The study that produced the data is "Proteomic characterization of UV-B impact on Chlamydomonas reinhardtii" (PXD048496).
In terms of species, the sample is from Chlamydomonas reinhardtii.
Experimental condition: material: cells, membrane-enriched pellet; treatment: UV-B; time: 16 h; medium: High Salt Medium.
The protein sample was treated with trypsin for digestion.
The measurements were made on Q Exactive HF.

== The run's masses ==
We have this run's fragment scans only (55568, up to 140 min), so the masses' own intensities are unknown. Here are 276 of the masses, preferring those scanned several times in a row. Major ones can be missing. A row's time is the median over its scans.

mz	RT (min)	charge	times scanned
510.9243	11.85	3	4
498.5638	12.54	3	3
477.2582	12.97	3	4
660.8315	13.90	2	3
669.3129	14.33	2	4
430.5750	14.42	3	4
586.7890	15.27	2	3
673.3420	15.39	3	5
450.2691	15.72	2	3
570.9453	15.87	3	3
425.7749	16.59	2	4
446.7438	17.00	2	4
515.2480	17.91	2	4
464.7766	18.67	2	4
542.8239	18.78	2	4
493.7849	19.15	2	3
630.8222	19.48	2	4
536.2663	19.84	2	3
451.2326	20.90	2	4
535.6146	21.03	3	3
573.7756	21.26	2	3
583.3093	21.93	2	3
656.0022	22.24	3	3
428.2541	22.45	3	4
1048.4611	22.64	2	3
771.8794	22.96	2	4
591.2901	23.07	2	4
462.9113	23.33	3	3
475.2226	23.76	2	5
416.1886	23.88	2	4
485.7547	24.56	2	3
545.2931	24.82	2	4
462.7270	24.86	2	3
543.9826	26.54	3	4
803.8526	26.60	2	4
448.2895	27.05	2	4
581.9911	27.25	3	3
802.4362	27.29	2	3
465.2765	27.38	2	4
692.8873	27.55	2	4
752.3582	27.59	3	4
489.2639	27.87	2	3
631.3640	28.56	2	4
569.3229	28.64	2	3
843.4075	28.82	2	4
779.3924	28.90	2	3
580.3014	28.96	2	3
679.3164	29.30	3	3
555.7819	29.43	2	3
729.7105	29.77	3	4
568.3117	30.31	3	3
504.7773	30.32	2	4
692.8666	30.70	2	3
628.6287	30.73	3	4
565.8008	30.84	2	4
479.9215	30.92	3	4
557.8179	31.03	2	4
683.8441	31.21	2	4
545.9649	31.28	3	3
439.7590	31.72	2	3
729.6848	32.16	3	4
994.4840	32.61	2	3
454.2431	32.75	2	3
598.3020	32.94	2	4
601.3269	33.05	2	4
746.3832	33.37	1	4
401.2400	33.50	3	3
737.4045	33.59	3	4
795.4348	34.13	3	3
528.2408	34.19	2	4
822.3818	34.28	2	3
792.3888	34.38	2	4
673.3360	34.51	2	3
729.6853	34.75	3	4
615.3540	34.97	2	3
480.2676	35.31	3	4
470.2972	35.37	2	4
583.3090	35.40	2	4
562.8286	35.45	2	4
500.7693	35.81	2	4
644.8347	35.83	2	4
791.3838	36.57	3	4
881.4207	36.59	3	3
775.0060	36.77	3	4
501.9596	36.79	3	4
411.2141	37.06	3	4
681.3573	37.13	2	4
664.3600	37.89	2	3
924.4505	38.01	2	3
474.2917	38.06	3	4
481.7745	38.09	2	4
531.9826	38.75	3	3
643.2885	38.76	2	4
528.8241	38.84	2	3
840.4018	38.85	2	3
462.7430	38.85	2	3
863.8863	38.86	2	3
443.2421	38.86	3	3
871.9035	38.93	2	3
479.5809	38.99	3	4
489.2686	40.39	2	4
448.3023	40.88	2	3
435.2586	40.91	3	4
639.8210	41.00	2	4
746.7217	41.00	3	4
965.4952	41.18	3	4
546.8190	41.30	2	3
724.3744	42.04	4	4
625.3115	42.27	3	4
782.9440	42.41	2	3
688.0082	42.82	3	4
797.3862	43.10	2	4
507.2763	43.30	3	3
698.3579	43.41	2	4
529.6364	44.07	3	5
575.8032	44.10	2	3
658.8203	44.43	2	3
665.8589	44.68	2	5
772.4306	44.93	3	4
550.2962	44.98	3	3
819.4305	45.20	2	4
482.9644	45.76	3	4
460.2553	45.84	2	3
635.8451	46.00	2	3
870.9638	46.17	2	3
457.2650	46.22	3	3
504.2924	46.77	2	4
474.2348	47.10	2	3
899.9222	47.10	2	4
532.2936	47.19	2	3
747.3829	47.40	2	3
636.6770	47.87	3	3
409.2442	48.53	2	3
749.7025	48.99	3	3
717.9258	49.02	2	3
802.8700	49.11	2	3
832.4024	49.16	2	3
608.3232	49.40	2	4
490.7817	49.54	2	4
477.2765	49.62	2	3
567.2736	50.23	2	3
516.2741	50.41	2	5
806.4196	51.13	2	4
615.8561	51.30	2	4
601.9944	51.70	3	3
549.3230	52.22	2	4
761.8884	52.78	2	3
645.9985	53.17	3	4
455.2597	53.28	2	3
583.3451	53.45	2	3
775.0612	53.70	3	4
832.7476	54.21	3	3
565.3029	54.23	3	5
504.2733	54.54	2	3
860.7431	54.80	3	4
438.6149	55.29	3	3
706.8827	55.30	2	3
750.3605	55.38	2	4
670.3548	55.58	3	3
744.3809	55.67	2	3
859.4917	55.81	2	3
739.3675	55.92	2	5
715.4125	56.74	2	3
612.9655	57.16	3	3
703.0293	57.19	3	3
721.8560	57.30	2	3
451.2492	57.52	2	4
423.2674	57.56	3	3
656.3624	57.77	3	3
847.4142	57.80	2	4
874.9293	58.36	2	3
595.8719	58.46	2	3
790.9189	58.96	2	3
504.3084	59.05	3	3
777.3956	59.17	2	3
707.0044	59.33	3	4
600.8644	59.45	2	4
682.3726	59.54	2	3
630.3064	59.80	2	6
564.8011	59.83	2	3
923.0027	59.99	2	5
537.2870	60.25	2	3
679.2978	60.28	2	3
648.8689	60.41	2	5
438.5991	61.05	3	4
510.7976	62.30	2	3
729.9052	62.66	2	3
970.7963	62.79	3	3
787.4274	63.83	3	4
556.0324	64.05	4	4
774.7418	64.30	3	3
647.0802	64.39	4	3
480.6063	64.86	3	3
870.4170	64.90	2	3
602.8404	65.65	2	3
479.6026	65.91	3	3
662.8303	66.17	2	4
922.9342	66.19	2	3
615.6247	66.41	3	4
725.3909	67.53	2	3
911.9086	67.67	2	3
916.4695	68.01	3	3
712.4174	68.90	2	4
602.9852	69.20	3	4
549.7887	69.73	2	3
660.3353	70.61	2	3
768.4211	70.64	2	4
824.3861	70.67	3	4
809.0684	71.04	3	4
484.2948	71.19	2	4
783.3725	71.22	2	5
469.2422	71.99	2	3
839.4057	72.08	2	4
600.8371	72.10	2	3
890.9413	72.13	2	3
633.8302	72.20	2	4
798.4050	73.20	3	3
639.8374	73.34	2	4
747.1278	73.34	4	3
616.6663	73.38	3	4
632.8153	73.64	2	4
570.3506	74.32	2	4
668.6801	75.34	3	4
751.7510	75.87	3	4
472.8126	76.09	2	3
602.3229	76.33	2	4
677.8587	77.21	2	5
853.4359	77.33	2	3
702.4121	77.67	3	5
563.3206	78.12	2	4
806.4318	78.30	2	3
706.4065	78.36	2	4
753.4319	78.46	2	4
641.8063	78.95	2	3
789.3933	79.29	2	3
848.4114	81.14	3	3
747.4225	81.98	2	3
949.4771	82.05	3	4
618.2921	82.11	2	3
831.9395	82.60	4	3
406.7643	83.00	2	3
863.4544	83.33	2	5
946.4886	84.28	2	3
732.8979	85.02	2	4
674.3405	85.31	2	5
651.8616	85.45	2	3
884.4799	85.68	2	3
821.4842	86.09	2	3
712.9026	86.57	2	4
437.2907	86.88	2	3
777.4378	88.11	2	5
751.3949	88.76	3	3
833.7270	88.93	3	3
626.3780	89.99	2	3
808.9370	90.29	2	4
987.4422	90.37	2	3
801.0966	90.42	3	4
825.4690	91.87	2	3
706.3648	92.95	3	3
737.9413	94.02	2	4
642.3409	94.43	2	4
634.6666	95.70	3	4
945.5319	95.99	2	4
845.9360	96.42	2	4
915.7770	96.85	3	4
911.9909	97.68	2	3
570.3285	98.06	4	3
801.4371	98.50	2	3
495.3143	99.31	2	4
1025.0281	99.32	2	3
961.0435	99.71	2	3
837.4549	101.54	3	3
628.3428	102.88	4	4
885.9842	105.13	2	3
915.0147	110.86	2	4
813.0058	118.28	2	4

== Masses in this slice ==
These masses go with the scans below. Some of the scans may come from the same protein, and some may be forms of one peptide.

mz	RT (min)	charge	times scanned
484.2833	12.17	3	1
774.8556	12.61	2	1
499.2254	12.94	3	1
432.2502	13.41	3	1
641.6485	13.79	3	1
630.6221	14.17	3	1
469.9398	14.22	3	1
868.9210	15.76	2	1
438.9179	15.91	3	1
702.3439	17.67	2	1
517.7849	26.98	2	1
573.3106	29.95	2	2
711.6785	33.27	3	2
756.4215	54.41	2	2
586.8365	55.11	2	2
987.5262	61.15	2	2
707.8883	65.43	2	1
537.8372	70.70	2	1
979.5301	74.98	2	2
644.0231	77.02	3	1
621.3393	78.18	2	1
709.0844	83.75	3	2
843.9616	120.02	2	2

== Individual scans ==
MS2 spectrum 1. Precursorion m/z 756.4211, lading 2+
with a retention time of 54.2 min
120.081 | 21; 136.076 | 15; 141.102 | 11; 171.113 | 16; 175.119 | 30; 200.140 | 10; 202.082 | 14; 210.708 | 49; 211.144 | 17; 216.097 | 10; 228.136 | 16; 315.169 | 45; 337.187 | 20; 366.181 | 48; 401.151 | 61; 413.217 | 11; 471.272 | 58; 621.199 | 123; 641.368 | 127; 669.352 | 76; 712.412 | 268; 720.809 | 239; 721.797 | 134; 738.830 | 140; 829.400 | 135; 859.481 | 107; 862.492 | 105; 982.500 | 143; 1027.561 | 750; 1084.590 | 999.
Top hit: ISGGLGPAFAGLGPAAR 99%
Source protein: PBP domain-containing protein (CHLRE_15g635067v5, A0A2K3CWD5)
Explained peaks: Imm-F (120.081), internal GL (171.113), y1 (175.119), internal SGG (202.082), internal GGL (228.136), b4 (315.169), y5 (471.272), y7 (641.368), y8 (712.412), y9 (859.481), y11 (1027.561), y12 (1084.590)

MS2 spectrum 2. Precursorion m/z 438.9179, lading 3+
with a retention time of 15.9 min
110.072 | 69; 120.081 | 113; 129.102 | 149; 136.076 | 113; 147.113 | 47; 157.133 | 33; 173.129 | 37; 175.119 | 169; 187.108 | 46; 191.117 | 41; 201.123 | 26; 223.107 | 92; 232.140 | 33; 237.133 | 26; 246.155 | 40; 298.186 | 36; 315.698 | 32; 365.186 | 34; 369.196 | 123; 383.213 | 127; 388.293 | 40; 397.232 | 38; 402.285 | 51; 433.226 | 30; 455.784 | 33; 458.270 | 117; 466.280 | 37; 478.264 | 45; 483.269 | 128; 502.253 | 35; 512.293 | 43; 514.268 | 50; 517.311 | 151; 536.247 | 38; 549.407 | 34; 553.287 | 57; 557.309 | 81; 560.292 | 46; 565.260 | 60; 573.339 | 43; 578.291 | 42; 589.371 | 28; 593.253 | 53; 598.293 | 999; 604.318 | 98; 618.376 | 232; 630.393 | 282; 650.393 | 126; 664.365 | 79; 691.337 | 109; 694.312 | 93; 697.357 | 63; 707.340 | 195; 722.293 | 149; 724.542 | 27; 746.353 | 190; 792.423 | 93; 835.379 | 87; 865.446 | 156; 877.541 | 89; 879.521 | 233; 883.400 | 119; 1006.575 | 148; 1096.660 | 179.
Top hit: [Formyl]-LRANDVTELKK 85%
Source protein: Uncharacterized protein (CHLRE_14g630847v5, A8IUU3)
Explained peaks: y1-H2O (129.102), y1 (147.113), b2 (298.186), y3 (388.293), b4 (483.269), b5 (598.293), y5 (618.376), b6 (697.357)

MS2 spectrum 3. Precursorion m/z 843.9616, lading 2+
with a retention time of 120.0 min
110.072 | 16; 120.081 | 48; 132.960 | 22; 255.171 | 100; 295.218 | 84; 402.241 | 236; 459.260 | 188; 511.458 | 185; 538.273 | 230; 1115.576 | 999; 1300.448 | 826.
Top hit: [Formyl]-LIFGLPATWAATQAAK 40%
Source protein: Uncharacterized protein (CHLRE_14g630847v5, A8IUU3), if the peptide is right
Explained peaks: Imm-F (120.081), b2 (255.171), b3 (402.241), b4 (459.260), y11 (1115.576)

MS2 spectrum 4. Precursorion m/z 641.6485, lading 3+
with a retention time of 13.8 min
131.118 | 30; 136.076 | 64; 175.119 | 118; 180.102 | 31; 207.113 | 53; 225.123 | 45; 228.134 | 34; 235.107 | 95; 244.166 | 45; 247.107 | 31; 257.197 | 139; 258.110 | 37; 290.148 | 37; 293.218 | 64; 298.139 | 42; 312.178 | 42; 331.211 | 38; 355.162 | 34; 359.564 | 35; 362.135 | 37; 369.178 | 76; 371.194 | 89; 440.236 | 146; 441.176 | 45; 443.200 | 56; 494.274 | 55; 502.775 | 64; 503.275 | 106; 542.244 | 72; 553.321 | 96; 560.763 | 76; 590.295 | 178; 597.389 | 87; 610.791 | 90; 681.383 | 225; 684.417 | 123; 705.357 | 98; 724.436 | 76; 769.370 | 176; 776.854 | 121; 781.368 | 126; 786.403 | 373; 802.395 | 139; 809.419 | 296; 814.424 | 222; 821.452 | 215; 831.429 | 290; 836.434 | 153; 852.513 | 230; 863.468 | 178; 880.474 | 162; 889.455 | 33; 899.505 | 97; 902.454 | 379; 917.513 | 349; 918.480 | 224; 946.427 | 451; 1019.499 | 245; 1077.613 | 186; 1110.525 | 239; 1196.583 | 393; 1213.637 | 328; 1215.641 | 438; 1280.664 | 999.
Top hit: LQEVADASNDAQQIQHR 90%
Source protein: Central pair complex 1 (CPC1, Q6J4H1)
Explained peaks: y1 (175.119), b2-NH3 (225.123), y2 (312.178), b3 (371.194), y3 (440.236), y4 (553.321), y5 (681.383), y7 (880.474), y10 (1196.583)

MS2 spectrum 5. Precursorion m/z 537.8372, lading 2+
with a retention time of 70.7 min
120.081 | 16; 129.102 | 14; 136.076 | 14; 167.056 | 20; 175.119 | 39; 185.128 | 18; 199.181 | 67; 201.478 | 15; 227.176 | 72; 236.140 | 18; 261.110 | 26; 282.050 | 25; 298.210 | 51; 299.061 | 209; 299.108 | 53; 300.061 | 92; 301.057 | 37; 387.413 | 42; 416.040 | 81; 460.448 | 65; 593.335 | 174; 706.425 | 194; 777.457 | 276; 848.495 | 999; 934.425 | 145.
Top hit: LLAALYAALR 99%
Source protein: Uncharacterized protein (CHLRE_14g630847v5, A8IUU3)
Explained peaks: Imm-Y (136.076), y1 (175.119), internal LA (185.128), a2 (199.181), b2 (227.176), b3 (298.210), y5 (593.335), y6 (706.425), y7 (777.457), y8 (848.495)

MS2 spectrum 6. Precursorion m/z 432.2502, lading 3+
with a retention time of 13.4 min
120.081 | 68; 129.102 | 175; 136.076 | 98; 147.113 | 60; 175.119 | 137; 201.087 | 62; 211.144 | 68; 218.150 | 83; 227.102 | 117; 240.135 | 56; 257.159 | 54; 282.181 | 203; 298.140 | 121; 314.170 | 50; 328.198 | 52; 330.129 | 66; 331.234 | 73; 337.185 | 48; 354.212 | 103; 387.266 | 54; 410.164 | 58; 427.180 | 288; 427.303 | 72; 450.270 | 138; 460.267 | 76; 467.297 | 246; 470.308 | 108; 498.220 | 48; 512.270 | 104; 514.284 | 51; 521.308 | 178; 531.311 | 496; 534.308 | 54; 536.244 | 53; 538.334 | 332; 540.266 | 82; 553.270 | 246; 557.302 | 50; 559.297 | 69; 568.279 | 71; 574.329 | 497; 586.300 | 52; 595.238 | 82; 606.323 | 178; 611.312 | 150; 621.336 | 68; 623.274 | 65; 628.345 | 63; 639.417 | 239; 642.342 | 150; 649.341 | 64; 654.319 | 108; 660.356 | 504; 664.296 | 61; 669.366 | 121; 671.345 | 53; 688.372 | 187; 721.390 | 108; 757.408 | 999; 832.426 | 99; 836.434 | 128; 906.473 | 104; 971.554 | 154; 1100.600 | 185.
Top hit: KQPLAPEAEIAK 99%
Source protein: Lupus La protein (CHLRE_17g724200v5, A0A2K3CQH8)
Explained peaks: b2-H2O 2+ (120.081), y1-H2O (129.102), y1 (147.113), internal EA (201.087), internal PL (211.144), y2 (218.150), internal PE (227.102), b2-NH3 (240.135), b2 (257.159), internal PLA (282.181), internal APE (298.140), internal AEI (314.170), internal EAE (330.129), y3 (331.234), b3-NH3 (337.185), b3 (354.212), internal PEAE (427.180), b4-NH3 (450.270), b4 (467.297), y5-NH3 (514.284), b5-NH3 (521.308), y5 (531.311), b5 (538.334), internal PEAEI (540.266), y6-H2O (642.342), y6 (660.356), y7 (757.408)

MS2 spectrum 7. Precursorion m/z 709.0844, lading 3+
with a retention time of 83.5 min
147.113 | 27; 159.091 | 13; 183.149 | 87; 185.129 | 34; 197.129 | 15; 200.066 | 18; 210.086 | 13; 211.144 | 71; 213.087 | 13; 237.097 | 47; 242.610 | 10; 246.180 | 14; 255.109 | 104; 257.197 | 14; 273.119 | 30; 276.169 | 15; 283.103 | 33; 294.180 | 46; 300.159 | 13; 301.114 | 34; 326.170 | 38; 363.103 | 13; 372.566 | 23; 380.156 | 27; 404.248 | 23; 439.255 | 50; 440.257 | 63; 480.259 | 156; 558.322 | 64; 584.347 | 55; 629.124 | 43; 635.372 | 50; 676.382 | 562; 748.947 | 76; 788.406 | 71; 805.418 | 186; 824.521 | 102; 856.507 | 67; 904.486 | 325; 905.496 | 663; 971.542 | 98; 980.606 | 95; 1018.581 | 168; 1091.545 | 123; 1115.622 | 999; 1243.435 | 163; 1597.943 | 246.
Top hit: ALETLTGALFQRPPLISAVK 90%
Source protein: Uncharacterized protein (CHLRE_03g172950v5, A0A2K3DX78)
Explained peaks: y1 (147.113), b2 (185.129), y2 (246.180), y4 (404.248), y14 2+ (748.947), y8 (824.521), y9 (980.606), y19-H2O 2+ (1018.581), y15 (1597.943)

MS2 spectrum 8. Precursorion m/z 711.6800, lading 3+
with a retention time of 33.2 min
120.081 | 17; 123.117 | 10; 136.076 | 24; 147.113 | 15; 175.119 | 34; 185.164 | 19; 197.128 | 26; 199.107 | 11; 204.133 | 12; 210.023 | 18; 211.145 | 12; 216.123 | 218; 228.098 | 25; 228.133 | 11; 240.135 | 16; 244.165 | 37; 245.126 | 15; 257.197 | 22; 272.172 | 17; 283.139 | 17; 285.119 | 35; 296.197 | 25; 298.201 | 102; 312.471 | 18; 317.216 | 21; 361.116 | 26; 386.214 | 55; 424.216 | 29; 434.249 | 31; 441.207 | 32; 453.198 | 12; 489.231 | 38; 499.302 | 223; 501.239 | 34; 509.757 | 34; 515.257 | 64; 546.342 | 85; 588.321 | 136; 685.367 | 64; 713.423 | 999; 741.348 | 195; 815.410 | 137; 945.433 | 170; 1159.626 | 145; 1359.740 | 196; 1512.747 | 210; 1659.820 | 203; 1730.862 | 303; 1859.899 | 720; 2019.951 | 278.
Top hit: IC[Carbamidomethyl]EAFGANRYPLPEEPNR 99%
Source protein: V-type proton ATPase subunit a (CHLRE_04g220350v5, A0A2K3DU84)
Explained peaks: Imm-F (120.081), Imm-Y (136.076), y1 (175.119), internal PL (211.145), internal C[Carbamidomethyl]EA (361.116), y3 (386.214), internal PEEP (453.198), b9-H2O 2+ (501.239), y4 (515.257), y6 (741.348), y13 (1512.747), y14 (1659.820), y15 (1730.862), y16 (1859.899), y17 (2019.951)

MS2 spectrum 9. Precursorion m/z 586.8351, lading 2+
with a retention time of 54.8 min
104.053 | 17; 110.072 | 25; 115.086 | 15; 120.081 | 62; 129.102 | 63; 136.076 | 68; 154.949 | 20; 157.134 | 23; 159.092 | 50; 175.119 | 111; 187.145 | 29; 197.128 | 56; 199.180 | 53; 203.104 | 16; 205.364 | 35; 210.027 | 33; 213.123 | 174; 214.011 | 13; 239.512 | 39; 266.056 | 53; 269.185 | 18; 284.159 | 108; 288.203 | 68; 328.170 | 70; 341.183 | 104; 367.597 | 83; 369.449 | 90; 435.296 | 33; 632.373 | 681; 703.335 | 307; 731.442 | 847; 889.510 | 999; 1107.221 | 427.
Top hit: [Formyl]-LAAGTVSASVLR 90%
Source protein: Uncharacterized protein (CHLRE_14g630847v5, A8IUU3)
Explained peaks: y1 (175.119), b2 (213.123), b3 (284.159), y2 (288.203), b4 (341.183), y6 (632.373), y7 (731.442), y9 (889.510)

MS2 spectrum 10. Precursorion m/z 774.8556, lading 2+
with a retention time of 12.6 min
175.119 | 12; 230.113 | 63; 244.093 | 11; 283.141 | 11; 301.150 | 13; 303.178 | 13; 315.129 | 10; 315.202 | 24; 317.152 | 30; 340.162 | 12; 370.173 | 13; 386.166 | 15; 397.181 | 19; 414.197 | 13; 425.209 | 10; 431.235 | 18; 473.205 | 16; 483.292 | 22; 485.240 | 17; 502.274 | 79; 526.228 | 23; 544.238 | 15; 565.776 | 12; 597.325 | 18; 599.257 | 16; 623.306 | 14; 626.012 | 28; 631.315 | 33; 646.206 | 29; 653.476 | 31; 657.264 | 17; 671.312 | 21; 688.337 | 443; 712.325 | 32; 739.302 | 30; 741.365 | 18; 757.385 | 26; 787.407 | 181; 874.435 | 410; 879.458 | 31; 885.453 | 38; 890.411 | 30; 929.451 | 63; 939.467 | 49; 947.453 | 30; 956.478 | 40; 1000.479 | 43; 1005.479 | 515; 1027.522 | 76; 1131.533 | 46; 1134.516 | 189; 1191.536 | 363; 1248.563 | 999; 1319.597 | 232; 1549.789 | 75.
Top hit: SAAAGGEMSVGEAQQR 99%
Source protein: Uncharacterized protein (CHLRE_03g172950v5, A0A2K3DX78)
Explained peaks: y1 (175.119), b3 (230.113), internal GGE (244.093), b4-H2O (283.141), b4 (301.150), y2 (303.178), internal AGGE (315.129), b5-H2O (340.162), internal GEAQ (386.166), b6-H2O (397.181), y3 (431.235), y4-NH3 (485.240), y4 (502.274), b7-H2O (526.228), b7 (544.238), y5 (631.315), b8-H2O (657.264), y6-NH3 (671.312), y6 (688.337), y7 (787.407), y8 (874.435), y9 (1005.479), y10 (1134.516), y11 (1191.536), y12 (1248.563), y13 (1319.597)

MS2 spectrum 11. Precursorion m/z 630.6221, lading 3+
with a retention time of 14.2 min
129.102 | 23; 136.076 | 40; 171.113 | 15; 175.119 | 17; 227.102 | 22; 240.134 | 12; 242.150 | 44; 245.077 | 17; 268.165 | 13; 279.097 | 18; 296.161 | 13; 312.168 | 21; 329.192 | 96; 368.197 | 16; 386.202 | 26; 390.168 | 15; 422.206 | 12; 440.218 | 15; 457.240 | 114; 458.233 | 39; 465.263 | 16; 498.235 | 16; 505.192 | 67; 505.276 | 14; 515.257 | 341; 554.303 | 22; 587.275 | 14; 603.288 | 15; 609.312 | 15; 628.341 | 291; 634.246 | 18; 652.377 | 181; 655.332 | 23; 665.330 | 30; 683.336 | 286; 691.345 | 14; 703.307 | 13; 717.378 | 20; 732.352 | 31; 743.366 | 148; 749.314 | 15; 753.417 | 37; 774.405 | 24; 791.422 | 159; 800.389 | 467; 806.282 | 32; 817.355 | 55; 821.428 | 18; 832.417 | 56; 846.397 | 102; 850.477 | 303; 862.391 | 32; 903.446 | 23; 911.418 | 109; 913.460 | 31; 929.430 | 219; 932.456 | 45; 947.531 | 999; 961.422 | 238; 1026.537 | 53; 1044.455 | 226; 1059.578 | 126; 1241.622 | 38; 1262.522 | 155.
Top hit: KQEAPEYDEGDLGEGPR 99%
Source protein: Lupus La protein (CHLRE_17g724200v5, A0A2K3CQH8)
Explained peaks: Imm-Y (136.076), internal LG (171.113), y1 (175.119), internal PE (227.102), b2-NH3 (240.134), internal DE (245.077), internal YD (279.097), y3-NH3 (312.168), y3 (329.192), b3-H2O (368.197), b3 (386.202), internal PEY (390.168), b4-NH3 (440.218), b4 (457.240), y4 (458.233), y5-NH3 (498.235), internal PEYD (505.192), y5 (515.257), y6 (628.341), b6-H2O (665.330), b6 (683.336), y7 (743.366), y8 (800.389), y15 2+ (817.355), b7 (846.397), y9-H2O (911.418), y9 (929.430), b8 (961.422), y10 (1044.455), b11 (1262.522)

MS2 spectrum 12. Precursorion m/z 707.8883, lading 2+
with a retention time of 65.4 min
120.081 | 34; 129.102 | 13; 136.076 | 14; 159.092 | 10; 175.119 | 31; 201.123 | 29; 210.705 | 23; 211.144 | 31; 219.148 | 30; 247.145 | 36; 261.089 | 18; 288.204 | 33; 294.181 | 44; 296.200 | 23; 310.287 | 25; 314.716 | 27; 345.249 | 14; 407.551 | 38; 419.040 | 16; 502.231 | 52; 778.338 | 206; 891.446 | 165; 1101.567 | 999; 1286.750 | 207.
Top hit: VTIPLIQSDSWR 90%
Source protein: Uncharacterized protein (CHLRE_12g528050v5, A0A2K3D4L2)
Explained peaks: Imm-W (159.092), y1 (175.119), b2 (201.123), internal IP (211.144), b3-H2O (296.200), y6 (778.338), y7 (891.446), y9 (1101.567)

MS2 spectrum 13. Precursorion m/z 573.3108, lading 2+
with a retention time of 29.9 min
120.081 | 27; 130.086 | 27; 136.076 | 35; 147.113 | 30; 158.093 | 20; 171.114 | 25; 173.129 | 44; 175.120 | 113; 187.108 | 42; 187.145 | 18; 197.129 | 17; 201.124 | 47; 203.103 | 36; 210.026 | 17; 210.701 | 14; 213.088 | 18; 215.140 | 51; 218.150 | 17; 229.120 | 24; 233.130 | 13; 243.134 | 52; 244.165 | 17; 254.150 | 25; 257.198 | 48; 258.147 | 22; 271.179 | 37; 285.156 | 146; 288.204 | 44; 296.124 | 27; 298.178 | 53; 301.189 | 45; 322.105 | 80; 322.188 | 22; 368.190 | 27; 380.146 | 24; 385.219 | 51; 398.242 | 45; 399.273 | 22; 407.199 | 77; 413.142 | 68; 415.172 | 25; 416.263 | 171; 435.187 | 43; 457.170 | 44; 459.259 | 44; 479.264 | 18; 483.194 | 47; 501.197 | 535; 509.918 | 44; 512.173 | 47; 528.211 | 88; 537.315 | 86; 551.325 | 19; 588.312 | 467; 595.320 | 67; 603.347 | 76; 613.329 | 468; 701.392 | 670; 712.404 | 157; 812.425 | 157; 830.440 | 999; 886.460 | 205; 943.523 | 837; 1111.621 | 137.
Top hit: TTLEIGDLQR 98%
Source protein: V-type proton ATPase subunit a (CHLRE_04g220350v5, A0A2K3DU84)
Explained peaks: y1-NH3 (158.093), internal IG (171.114), y1 (175.120), internal TL-CO (187.145), internal TL-H2O (197.129), internal DL-CO (201.124), b2 (203.103), internal TL (215.140), internal DL (229.120), internal LE (243.134), b3-H2O (298.178), y3 (416.263), y5 (588.312), y6 (701.392), y7-H2O (812.425), y7 (830.440), y8 (943.523)

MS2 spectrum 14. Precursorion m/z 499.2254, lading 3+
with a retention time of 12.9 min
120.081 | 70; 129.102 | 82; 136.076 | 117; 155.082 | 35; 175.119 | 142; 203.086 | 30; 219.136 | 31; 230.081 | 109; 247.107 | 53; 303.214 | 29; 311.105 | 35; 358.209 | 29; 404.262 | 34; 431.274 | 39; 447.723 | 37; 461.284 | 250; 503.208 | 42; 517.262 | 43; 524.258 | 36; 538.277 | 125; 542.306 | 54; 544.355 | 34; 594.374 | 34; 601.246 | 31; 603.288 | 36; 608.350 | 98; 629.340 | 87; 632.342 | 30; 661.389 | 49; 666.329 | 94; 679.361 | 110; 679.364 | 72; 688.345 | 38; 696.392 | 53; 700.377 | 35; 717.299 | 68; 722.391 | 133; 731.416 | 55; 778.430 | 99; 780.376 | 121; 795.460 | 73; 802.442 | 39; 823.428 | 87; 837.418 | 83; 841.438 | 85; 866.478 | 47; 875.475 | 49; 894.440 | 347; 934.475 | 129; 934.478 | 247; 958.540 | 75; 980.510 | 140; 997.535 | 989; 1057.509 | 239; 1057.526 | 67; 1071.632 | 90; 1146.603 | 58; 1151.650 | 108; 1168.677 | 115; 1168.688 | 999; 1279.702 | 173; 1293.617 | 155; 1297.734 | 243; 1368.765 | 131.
Top hit: YM[Oxidation]QYGDNFGTKR 99%
Source protein: NADH dehydrogenase [ubiquinone] iron-sulfur protein 4, mitochondrial (Q6UP29)
Explained peaks: Imm-F (120.081), Imm-Y (136.076), y1 (175.119), b2-CH4SO (247.107), y2 (303.214), b2 (311.105), y3 (404.262), y8 2+ (447.723), y4 (461.284), y5 (608.350), y6 (722.391), y7 (837.418), y8 (894.440), y9 (1057.509)

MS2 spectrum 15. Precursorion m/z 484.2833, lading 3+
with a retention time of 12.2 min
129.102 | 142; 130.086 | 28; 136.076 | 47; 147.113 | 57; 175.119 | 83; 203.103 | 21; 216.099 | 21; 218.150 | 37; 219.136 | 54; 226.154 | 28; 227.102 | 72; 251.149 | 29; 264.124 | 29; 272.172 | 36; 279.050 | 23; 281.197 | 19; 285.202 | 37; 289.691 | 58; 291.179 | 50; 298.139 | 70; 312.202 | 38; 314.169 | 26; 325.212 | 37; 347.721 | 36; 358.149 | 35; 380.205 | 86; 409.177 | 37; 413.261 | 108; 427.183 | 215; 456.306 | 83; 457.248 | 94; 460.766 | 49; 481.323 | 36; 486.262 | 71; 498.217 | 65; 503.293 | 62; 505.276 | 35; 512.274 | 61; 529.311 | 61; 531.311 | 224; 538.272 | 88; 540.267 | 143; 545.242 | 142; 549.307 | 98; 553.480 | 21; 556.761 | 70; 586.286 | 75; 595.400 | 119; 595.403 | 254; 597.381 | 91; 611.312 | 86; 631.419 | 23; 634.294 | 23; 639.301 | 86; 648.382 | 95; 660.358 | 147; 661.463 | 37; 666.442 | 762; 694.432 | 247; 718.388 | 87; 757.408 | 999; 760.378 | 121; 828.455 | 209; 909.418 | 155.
Relative to scan 6, this peptide measures about 156.10 Da heavier. Shared peaks include that scan's y1, y2, y5, y6 and y7. Moved by the same mass: that scan's b2 to 413.261 (b3 here), b5 to 694.432 (b6 here).
Top hit: RKQPLAPEAEIAK 99%
Source protein: Lupus La protein (CHLRE_17g724200v5, A0A2K3CQH8)
Explained peaks: y1-H2O (129.102), y1-NH3 (130.086), y1 (147.113), y2 (218.150), b2 (285.202), internal APE (298.139), b5 2+ (312.202), internal AEI (314.169), b6 2+ (347.721), b3 (413.261), internal PEAE (427.183), b8 2+ (460.766), y5 (531.311), internal PEAEI (540.267), y6 (660.358), a6 (666.442), b6 (694.432), y7 (757.408), y8 (828.455)

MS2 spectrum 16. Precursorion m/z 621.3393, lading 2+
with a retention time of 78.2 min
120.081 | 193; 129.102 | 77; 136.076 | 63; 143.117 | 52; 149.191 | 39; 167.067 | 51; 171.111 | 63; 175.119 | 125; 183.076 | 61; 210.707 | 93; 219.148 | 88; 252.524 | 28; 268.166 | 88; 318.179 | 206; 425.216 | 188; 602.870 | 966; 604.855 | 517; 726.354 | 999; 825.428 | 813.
Top hit: AVFVVFFAGER 99%
Source protein: V-type proton ATPase subunit a (CHLRE_04g220350v5, A0A2K3DU84)
Explained peaks: Imm-F (120.081), a2 (143.117), b2 (171.111), y1 (175.119), b3 (318.179), y6 (726.354), y7 (825.428)

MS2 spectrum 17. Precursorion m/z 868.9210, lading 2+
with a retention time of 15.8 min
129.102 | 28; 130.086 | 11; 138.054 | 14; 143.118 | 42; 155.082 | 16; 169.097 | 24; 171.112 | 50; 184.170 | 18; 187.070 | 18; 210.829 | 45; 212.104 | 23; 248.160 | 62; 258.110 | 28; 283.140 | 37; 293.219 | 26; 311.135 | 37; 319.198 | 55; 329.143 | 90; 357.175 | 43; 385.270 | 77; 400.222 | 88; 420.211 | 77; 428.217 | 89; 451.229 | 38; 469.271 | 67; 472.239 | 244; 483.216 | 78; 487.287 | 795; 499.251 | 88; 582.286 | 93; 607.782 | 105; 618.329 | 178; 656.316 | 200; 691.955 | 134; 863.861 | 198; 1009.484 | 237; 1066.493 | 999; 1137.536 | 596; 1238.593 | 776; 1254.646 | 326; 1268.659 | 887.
Top hit: AVEGAATAGGGC[Carbamidomethyl]FTPAATK 99%
Source protein: PBP domain-containing protein (CHLRE_15g635067v5, A0A2K3CWD5)
Explained peaks: y1-H2O (129.102), y1-NH3 (130.086), a2 (143.118), internal PA (169.097), b2 (171.112), internal EG (187.070), y2 (248.160), internal EGA (258.110), y3 (319.198), internal EGAA (329.143), b4 (357.175), a5 (400.222), b5 (428.217), y5-H2O (469.271), y5 (487.287), b6 (499.251), b7-H2O (582.286), y10 (1009.484), y11 (1066.493), y12 (1137.536), y13 (1238.593)

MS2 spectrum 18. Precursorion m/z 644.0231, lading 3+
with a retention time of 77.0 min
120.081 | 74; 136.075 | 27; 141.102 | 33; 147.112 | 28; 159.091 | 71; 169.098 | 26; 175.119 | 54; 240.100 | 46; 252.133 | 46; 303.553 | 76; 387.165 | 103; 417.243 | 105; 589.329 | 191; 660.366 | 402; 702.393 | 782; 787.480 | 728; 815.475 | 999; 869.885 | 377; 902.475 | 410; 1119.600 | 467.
Top hit: DRLIFGLPATWAATQAAK 90%
Source protein: Uncharacterized protein (CHLRE_14g630847v5, A8IUU3)
Explained peaks: Imm-F (120.081), internal PA-CO (141.102), y1 (147.112), Imm-W (159.091), internal PA (169.098), y4 (417.243), y6 (589.329), y7 (660.366), b6 (702.393), a7 (787.480), b7 (815.475)

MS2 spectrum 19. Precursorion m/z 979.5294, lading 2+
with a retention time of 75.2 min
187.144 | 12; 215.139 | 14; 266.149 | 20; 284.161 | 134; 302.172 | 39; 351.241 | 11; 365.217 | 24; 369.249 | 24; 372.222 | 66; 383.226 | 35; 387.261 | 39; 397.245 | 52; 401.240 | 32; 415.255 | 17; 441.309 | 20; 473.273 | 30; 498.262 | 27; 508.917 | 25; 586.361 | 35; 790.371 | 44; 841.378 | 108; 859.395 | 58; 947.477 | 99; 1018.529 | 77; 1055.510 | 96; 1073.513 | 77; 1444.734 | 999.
Top hit: LSTIVPDTLAMETLTPGAK 90%
Source protein: Uncharacterized protein (CHLRE_14g630847v5, A8IUU3)
Explained peaks: internal TI-CO (187.144), internal TI (215.139), b3-H2O (284.161), b3 (302.172), y4 (372.222), a4 (387.261), b4-H2O (397.245), internal STIV (401.240), b4 (415.255), y5 (473.273), y6 (586.361), y9 (947.477), y10 (1018.529), y14 (1444.734)

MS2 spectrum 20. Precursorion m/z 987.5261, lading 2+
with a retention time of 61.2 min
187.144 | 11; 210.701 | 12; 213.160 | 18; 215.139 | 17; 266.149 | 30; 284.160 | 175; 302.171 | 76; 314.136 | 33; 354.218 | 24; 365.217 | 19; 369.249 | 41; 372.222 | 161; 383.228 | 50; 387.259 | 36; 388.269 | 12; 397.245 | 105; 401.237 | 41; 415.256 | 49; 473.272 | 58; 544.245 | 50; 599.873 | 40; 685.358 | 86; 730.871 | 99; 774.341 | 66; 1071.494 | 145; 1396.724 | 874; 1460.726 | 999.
Against scan 19, the neutral mass is about 15.99 Da heavier. Recurring here: scan 19's b3, b4, y4 and y5. Moved by the same mass: that scan's y14 to 1460.726.
Top hit: LSTIVPDTLAM[Oxidation]ETLTPGAK 90%
Source protein: Uncharacterized protein (CHLRE_14g630847v5, A8IUU3)
Explained peaks: internal TI-CO (187.144), internal IV (213.160), internal TI (215.139), b3-H2O (284.160), b3 (302.171), internal PDT (314.136), y4 (372.222), a4 (387.259), b4-H2O (397.245), internal STIV (401.237), b4 (415.256), y5 (473.272), y14 2+ (730.871), y14-CH4SO (1396.724), y14 (1460.726)

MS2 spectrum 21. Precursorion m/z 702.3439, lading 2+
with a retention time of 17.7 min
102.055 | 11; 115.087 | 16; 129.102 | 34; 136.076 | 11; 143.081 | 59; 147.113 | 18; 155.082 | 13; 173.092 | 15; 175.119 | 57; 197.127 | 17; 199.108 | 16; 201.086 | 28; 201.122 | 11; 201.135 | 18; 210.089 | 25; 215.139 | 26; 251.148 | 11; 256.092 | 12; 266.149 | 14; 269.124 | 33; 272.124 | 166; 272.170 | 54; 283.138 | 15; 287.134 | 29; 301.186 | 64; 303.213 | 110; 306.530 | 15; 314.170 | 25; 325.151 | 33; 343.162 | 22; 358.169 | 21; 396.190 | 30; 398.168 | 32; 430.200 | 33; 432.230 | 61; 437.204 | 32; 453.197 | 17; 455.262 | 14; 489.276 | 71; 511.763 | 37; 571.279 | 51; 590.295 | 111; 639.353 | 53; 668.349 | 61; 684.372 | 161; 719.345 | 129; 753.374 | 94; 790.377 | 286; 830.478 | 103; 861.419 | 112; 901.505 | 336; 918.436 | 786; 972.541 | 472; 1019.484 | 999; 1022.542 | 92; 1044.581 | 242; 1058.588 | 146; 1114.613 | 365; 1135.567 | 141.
Top hit: AAEITGAAESAMGPK 99%
Source protein: NADH dehydrogenase [ubiquinone] iron-sulfur protein 4, mitochondrial (Q6UP29)
Explained peaks: Imm-E (102.055), a2 (115.087), y1-H2O (129.102), b2 (143.081), y1 (147.113), internal GP (155.082), internal AE-CO (173.092), internal IT-H2O (197.127), internal AE (201.086), internal IT (215.139), b3 (272.124), y3 (301.186), internal AEI (314.170), y4 (432.230), y6 (590.295), y7 (719.345), y8 (790.377), y9 (861.419), y10 (918.436), y11 (1019.484)

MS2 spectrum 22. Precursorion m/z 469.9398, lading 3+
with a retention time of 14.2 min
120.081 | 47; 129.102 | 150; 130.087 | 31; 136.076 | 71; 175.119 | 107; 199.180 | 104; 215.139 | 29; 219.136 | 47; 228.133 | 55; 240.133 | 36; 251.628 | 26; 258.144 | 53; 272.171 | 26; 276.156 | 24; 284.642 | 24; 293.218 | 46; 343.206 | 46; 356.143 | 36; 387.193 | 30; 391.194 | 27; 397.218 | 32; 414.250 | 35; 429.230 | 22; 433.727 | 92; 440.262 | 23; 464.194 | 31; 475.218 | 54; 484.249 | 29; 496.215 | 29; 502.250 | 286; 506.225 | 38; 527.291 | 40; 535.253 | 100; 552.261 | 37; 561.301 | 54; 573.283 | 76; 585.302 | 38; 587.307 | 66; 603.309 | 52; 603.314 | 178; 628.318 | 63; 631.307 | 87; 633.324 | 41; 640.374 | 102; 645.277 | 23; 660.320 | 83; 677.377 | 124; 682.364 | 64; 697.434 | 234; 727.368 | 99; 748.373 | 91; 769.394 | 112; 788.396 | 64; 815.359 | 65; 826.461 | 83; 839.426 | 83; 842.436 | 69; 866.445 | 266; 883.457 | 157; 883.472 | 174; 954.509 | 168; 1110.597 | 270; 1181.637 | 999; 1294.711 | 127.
Top hit: LLAGVAPSAERPAR 99%
Source protein: S-adenosylmethionine-dependent methyltransferase domain-containing protein (CHLRE_09g407900v5, A0A2K3DFD6)
Explained peaks: y1 (175.119), a2 (199.180), internal AGV (228.133), y3 (343.206), y8-NH3 2+ (433.727), y10 2+ (527.291), y6-NH3 (682.364), y7-NH3 (769.394), y8-NH3 (866.445), y8 (883.472), y9 (954.509), y11 (1110.597), y12 (1181.637), y13 (1294.711)

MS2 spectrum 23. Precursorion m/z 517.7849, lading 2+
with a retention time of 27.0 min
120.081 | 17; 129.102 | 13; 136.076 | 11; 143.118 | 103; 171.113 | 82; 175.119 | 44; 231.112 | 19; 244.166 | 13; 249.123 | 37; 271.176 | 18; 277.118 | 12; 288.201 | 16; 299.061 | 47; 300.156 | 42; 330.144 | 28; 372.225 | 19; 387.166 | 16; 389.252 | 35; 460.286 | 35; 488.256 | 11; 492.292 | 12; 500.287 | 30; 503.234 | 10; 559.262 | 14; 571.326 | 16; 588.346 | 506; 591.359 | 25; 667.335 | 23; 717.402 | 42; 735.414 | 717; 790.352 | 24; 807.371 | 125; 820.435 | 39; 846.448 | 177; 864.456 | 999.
Top hit: AVEFAGATLR 99%
Source protein: Lupus La protein (CHLRE_17g724200v5, A0A2K3CQH8)
Explained peaks: Imm-F (120.081), a2 (143.118), b2 (171.113), y1 (175.119), internal EF-CO (249.123), y2-NH3 (271.176), internal EF (277.118), y2 (288.201), b3 (300.156), y3-NH3 (372.225), y3 (389.252), y4 (460.286), y5-NH3 (500.287), y6 (588.346), y7-H2O (717.402), y7 (735.414), y8-H2O (846.448), y8 (864.456)

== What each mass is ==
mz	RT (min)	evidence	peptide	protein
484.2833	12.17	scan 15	RKQPLAPEAEIAK	Lupus La protein (A0A2K3CQH8)
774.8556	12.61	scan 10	SAAAGGEMSVGEAQQR	Uncharacterized protein (A0A2K3DX78)
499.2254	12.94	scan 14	YM[Oxidation]QYGDNFGTKR	NADH dehydrogenase [ubiquinone] iron-sulfur protein 4, mitochondrial (Q6UP29)
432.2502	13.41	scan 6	KQPLAPEAEIAK	Lupus La protein (A0A2K3CQH8)
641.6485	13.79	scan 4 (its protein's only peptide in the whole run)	LQEVADASNDAQQIQHR	CPC1 (rests on one peptide)
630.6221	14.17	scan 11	KQEAPEYDEGDLGEGPR	Lupus La protein (A0A2K3CQH8)
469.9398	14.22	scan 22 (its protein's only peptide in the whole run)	LLAGVAPSAERPAR	S-adenosylmethionine-dependent methyltransferase domain-containing protein (A0A2K3DFD6) (rests on one peptide)
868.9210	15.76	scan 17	AVEGAATAGGGC[Carbamidomethyl]FTPAATK	PBP domain-containing protein (A0A2K3CWD5)
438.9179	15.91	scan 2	[Formyl]-LRANDVTELKK	Uncharacterized protein (A8IUU3)
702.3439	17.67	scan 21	AAEITGAAESAMGPK	NADH dehydrogenase [ubiquinone] iron-sulfur protein 4, mitochondrial (Q6UP29)
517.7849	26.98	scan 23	AVEFAGATLR	Lupus La protein (A0A2K3CQH8)
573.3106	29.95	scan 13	TTLEIGDLQR	V-type proton ATPase subunit a (A0A2K3DU84)
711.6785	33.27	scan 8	IC[Carbamidomethyl]EAFGANRYPLPEEPNR	V-type proton ATPase subunit a (A0A2K3DU84)
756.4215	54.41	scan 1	ISGGLGPAFAGLGPAAR	PBP domain-containing protein (A0A2K3CWD5)
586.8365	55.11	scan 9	[Formyl]-LAAGTVSASVLR	Uncharacterized protein (A8IUU3)
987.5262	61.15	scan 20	LSTIVPDTLAM[Oxidation]ETLTPGAK	Uncharacterized protein (A8IUU3)
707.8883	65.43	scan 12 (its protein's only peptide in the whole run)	VTIPLIQSDSWR	Uncharacterized protein (A0A2K3D4L2) (rests on one peptide)
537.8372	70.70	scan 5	LLAALYAALR	Uncharacterized protein (A8IUU3)
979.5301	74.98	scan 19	LSTIVPDTLAMETLTPGAK	Uncharacterized protein (A8IUU3)
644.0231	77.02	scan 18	DRLIFGLPATWAATQAAK	Uncharacterized protein (A8IUU3)
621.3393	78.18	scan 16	AVFVVFFAGER	V-type proton ATPase subunit a (A0A2K3DU84)
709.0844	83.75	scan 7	ALETLTGALFQRPPLISAVK	Uncharacterized protein (A0A2K3DX78)
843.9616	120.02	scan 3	[Formyl]-LIFGLPATWAATQAAK (only a guess)	Uncharacterized protein (A8IUU3), if the peptide is right

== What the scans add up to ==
- Scans 1 and 17: 2 peptides of PBP domain-containing protein (CHLRE_15g635067v5, A0A2K3CWD5). These scans cover residues 663-679 and 807-825 of its 857 residues.
- Scans 2, 5, 9, 18, 19 and 20: 5 peptides of Uncharacterized protein (CHLRE_14g630847v5, A8IUU3). These scans cover residues 58-88, 166-175, 179-196 and 379-389 of its 399 residues. Scan 3 may belong here too.
- Scans 6, 11, 15 and 23: 4 peptides of Lupus La protein (CHLRE_17g724200v5, A0A2K3CQH8). These scans cover residues 98-110, 176-185 and 259-275 of its 468 residues.
- Scans 7 and 10: 2 peptides of Uncharacterized protein (CHLRE_03g172950v5, A0A2K3DX78). These scans cover residues 18-33 and 173-192 of its 525 residues.
- Scans 8, 13 and 16: 3 peptides of V-type proton ATPase subunit a (CHLRE_04g220350v5, A0A2K3DU84). These scans cover residues 262-272, 280-297 and 314-323 of its 881 residues.
- Scans 14 and 21: 2 peptides of NADH dehydrogenase [ubiquinone] iron-sulfur protein 4, mitochondrial (Q6UP29). These scans cover residues 34-48 and 159-170 of its 187 residues.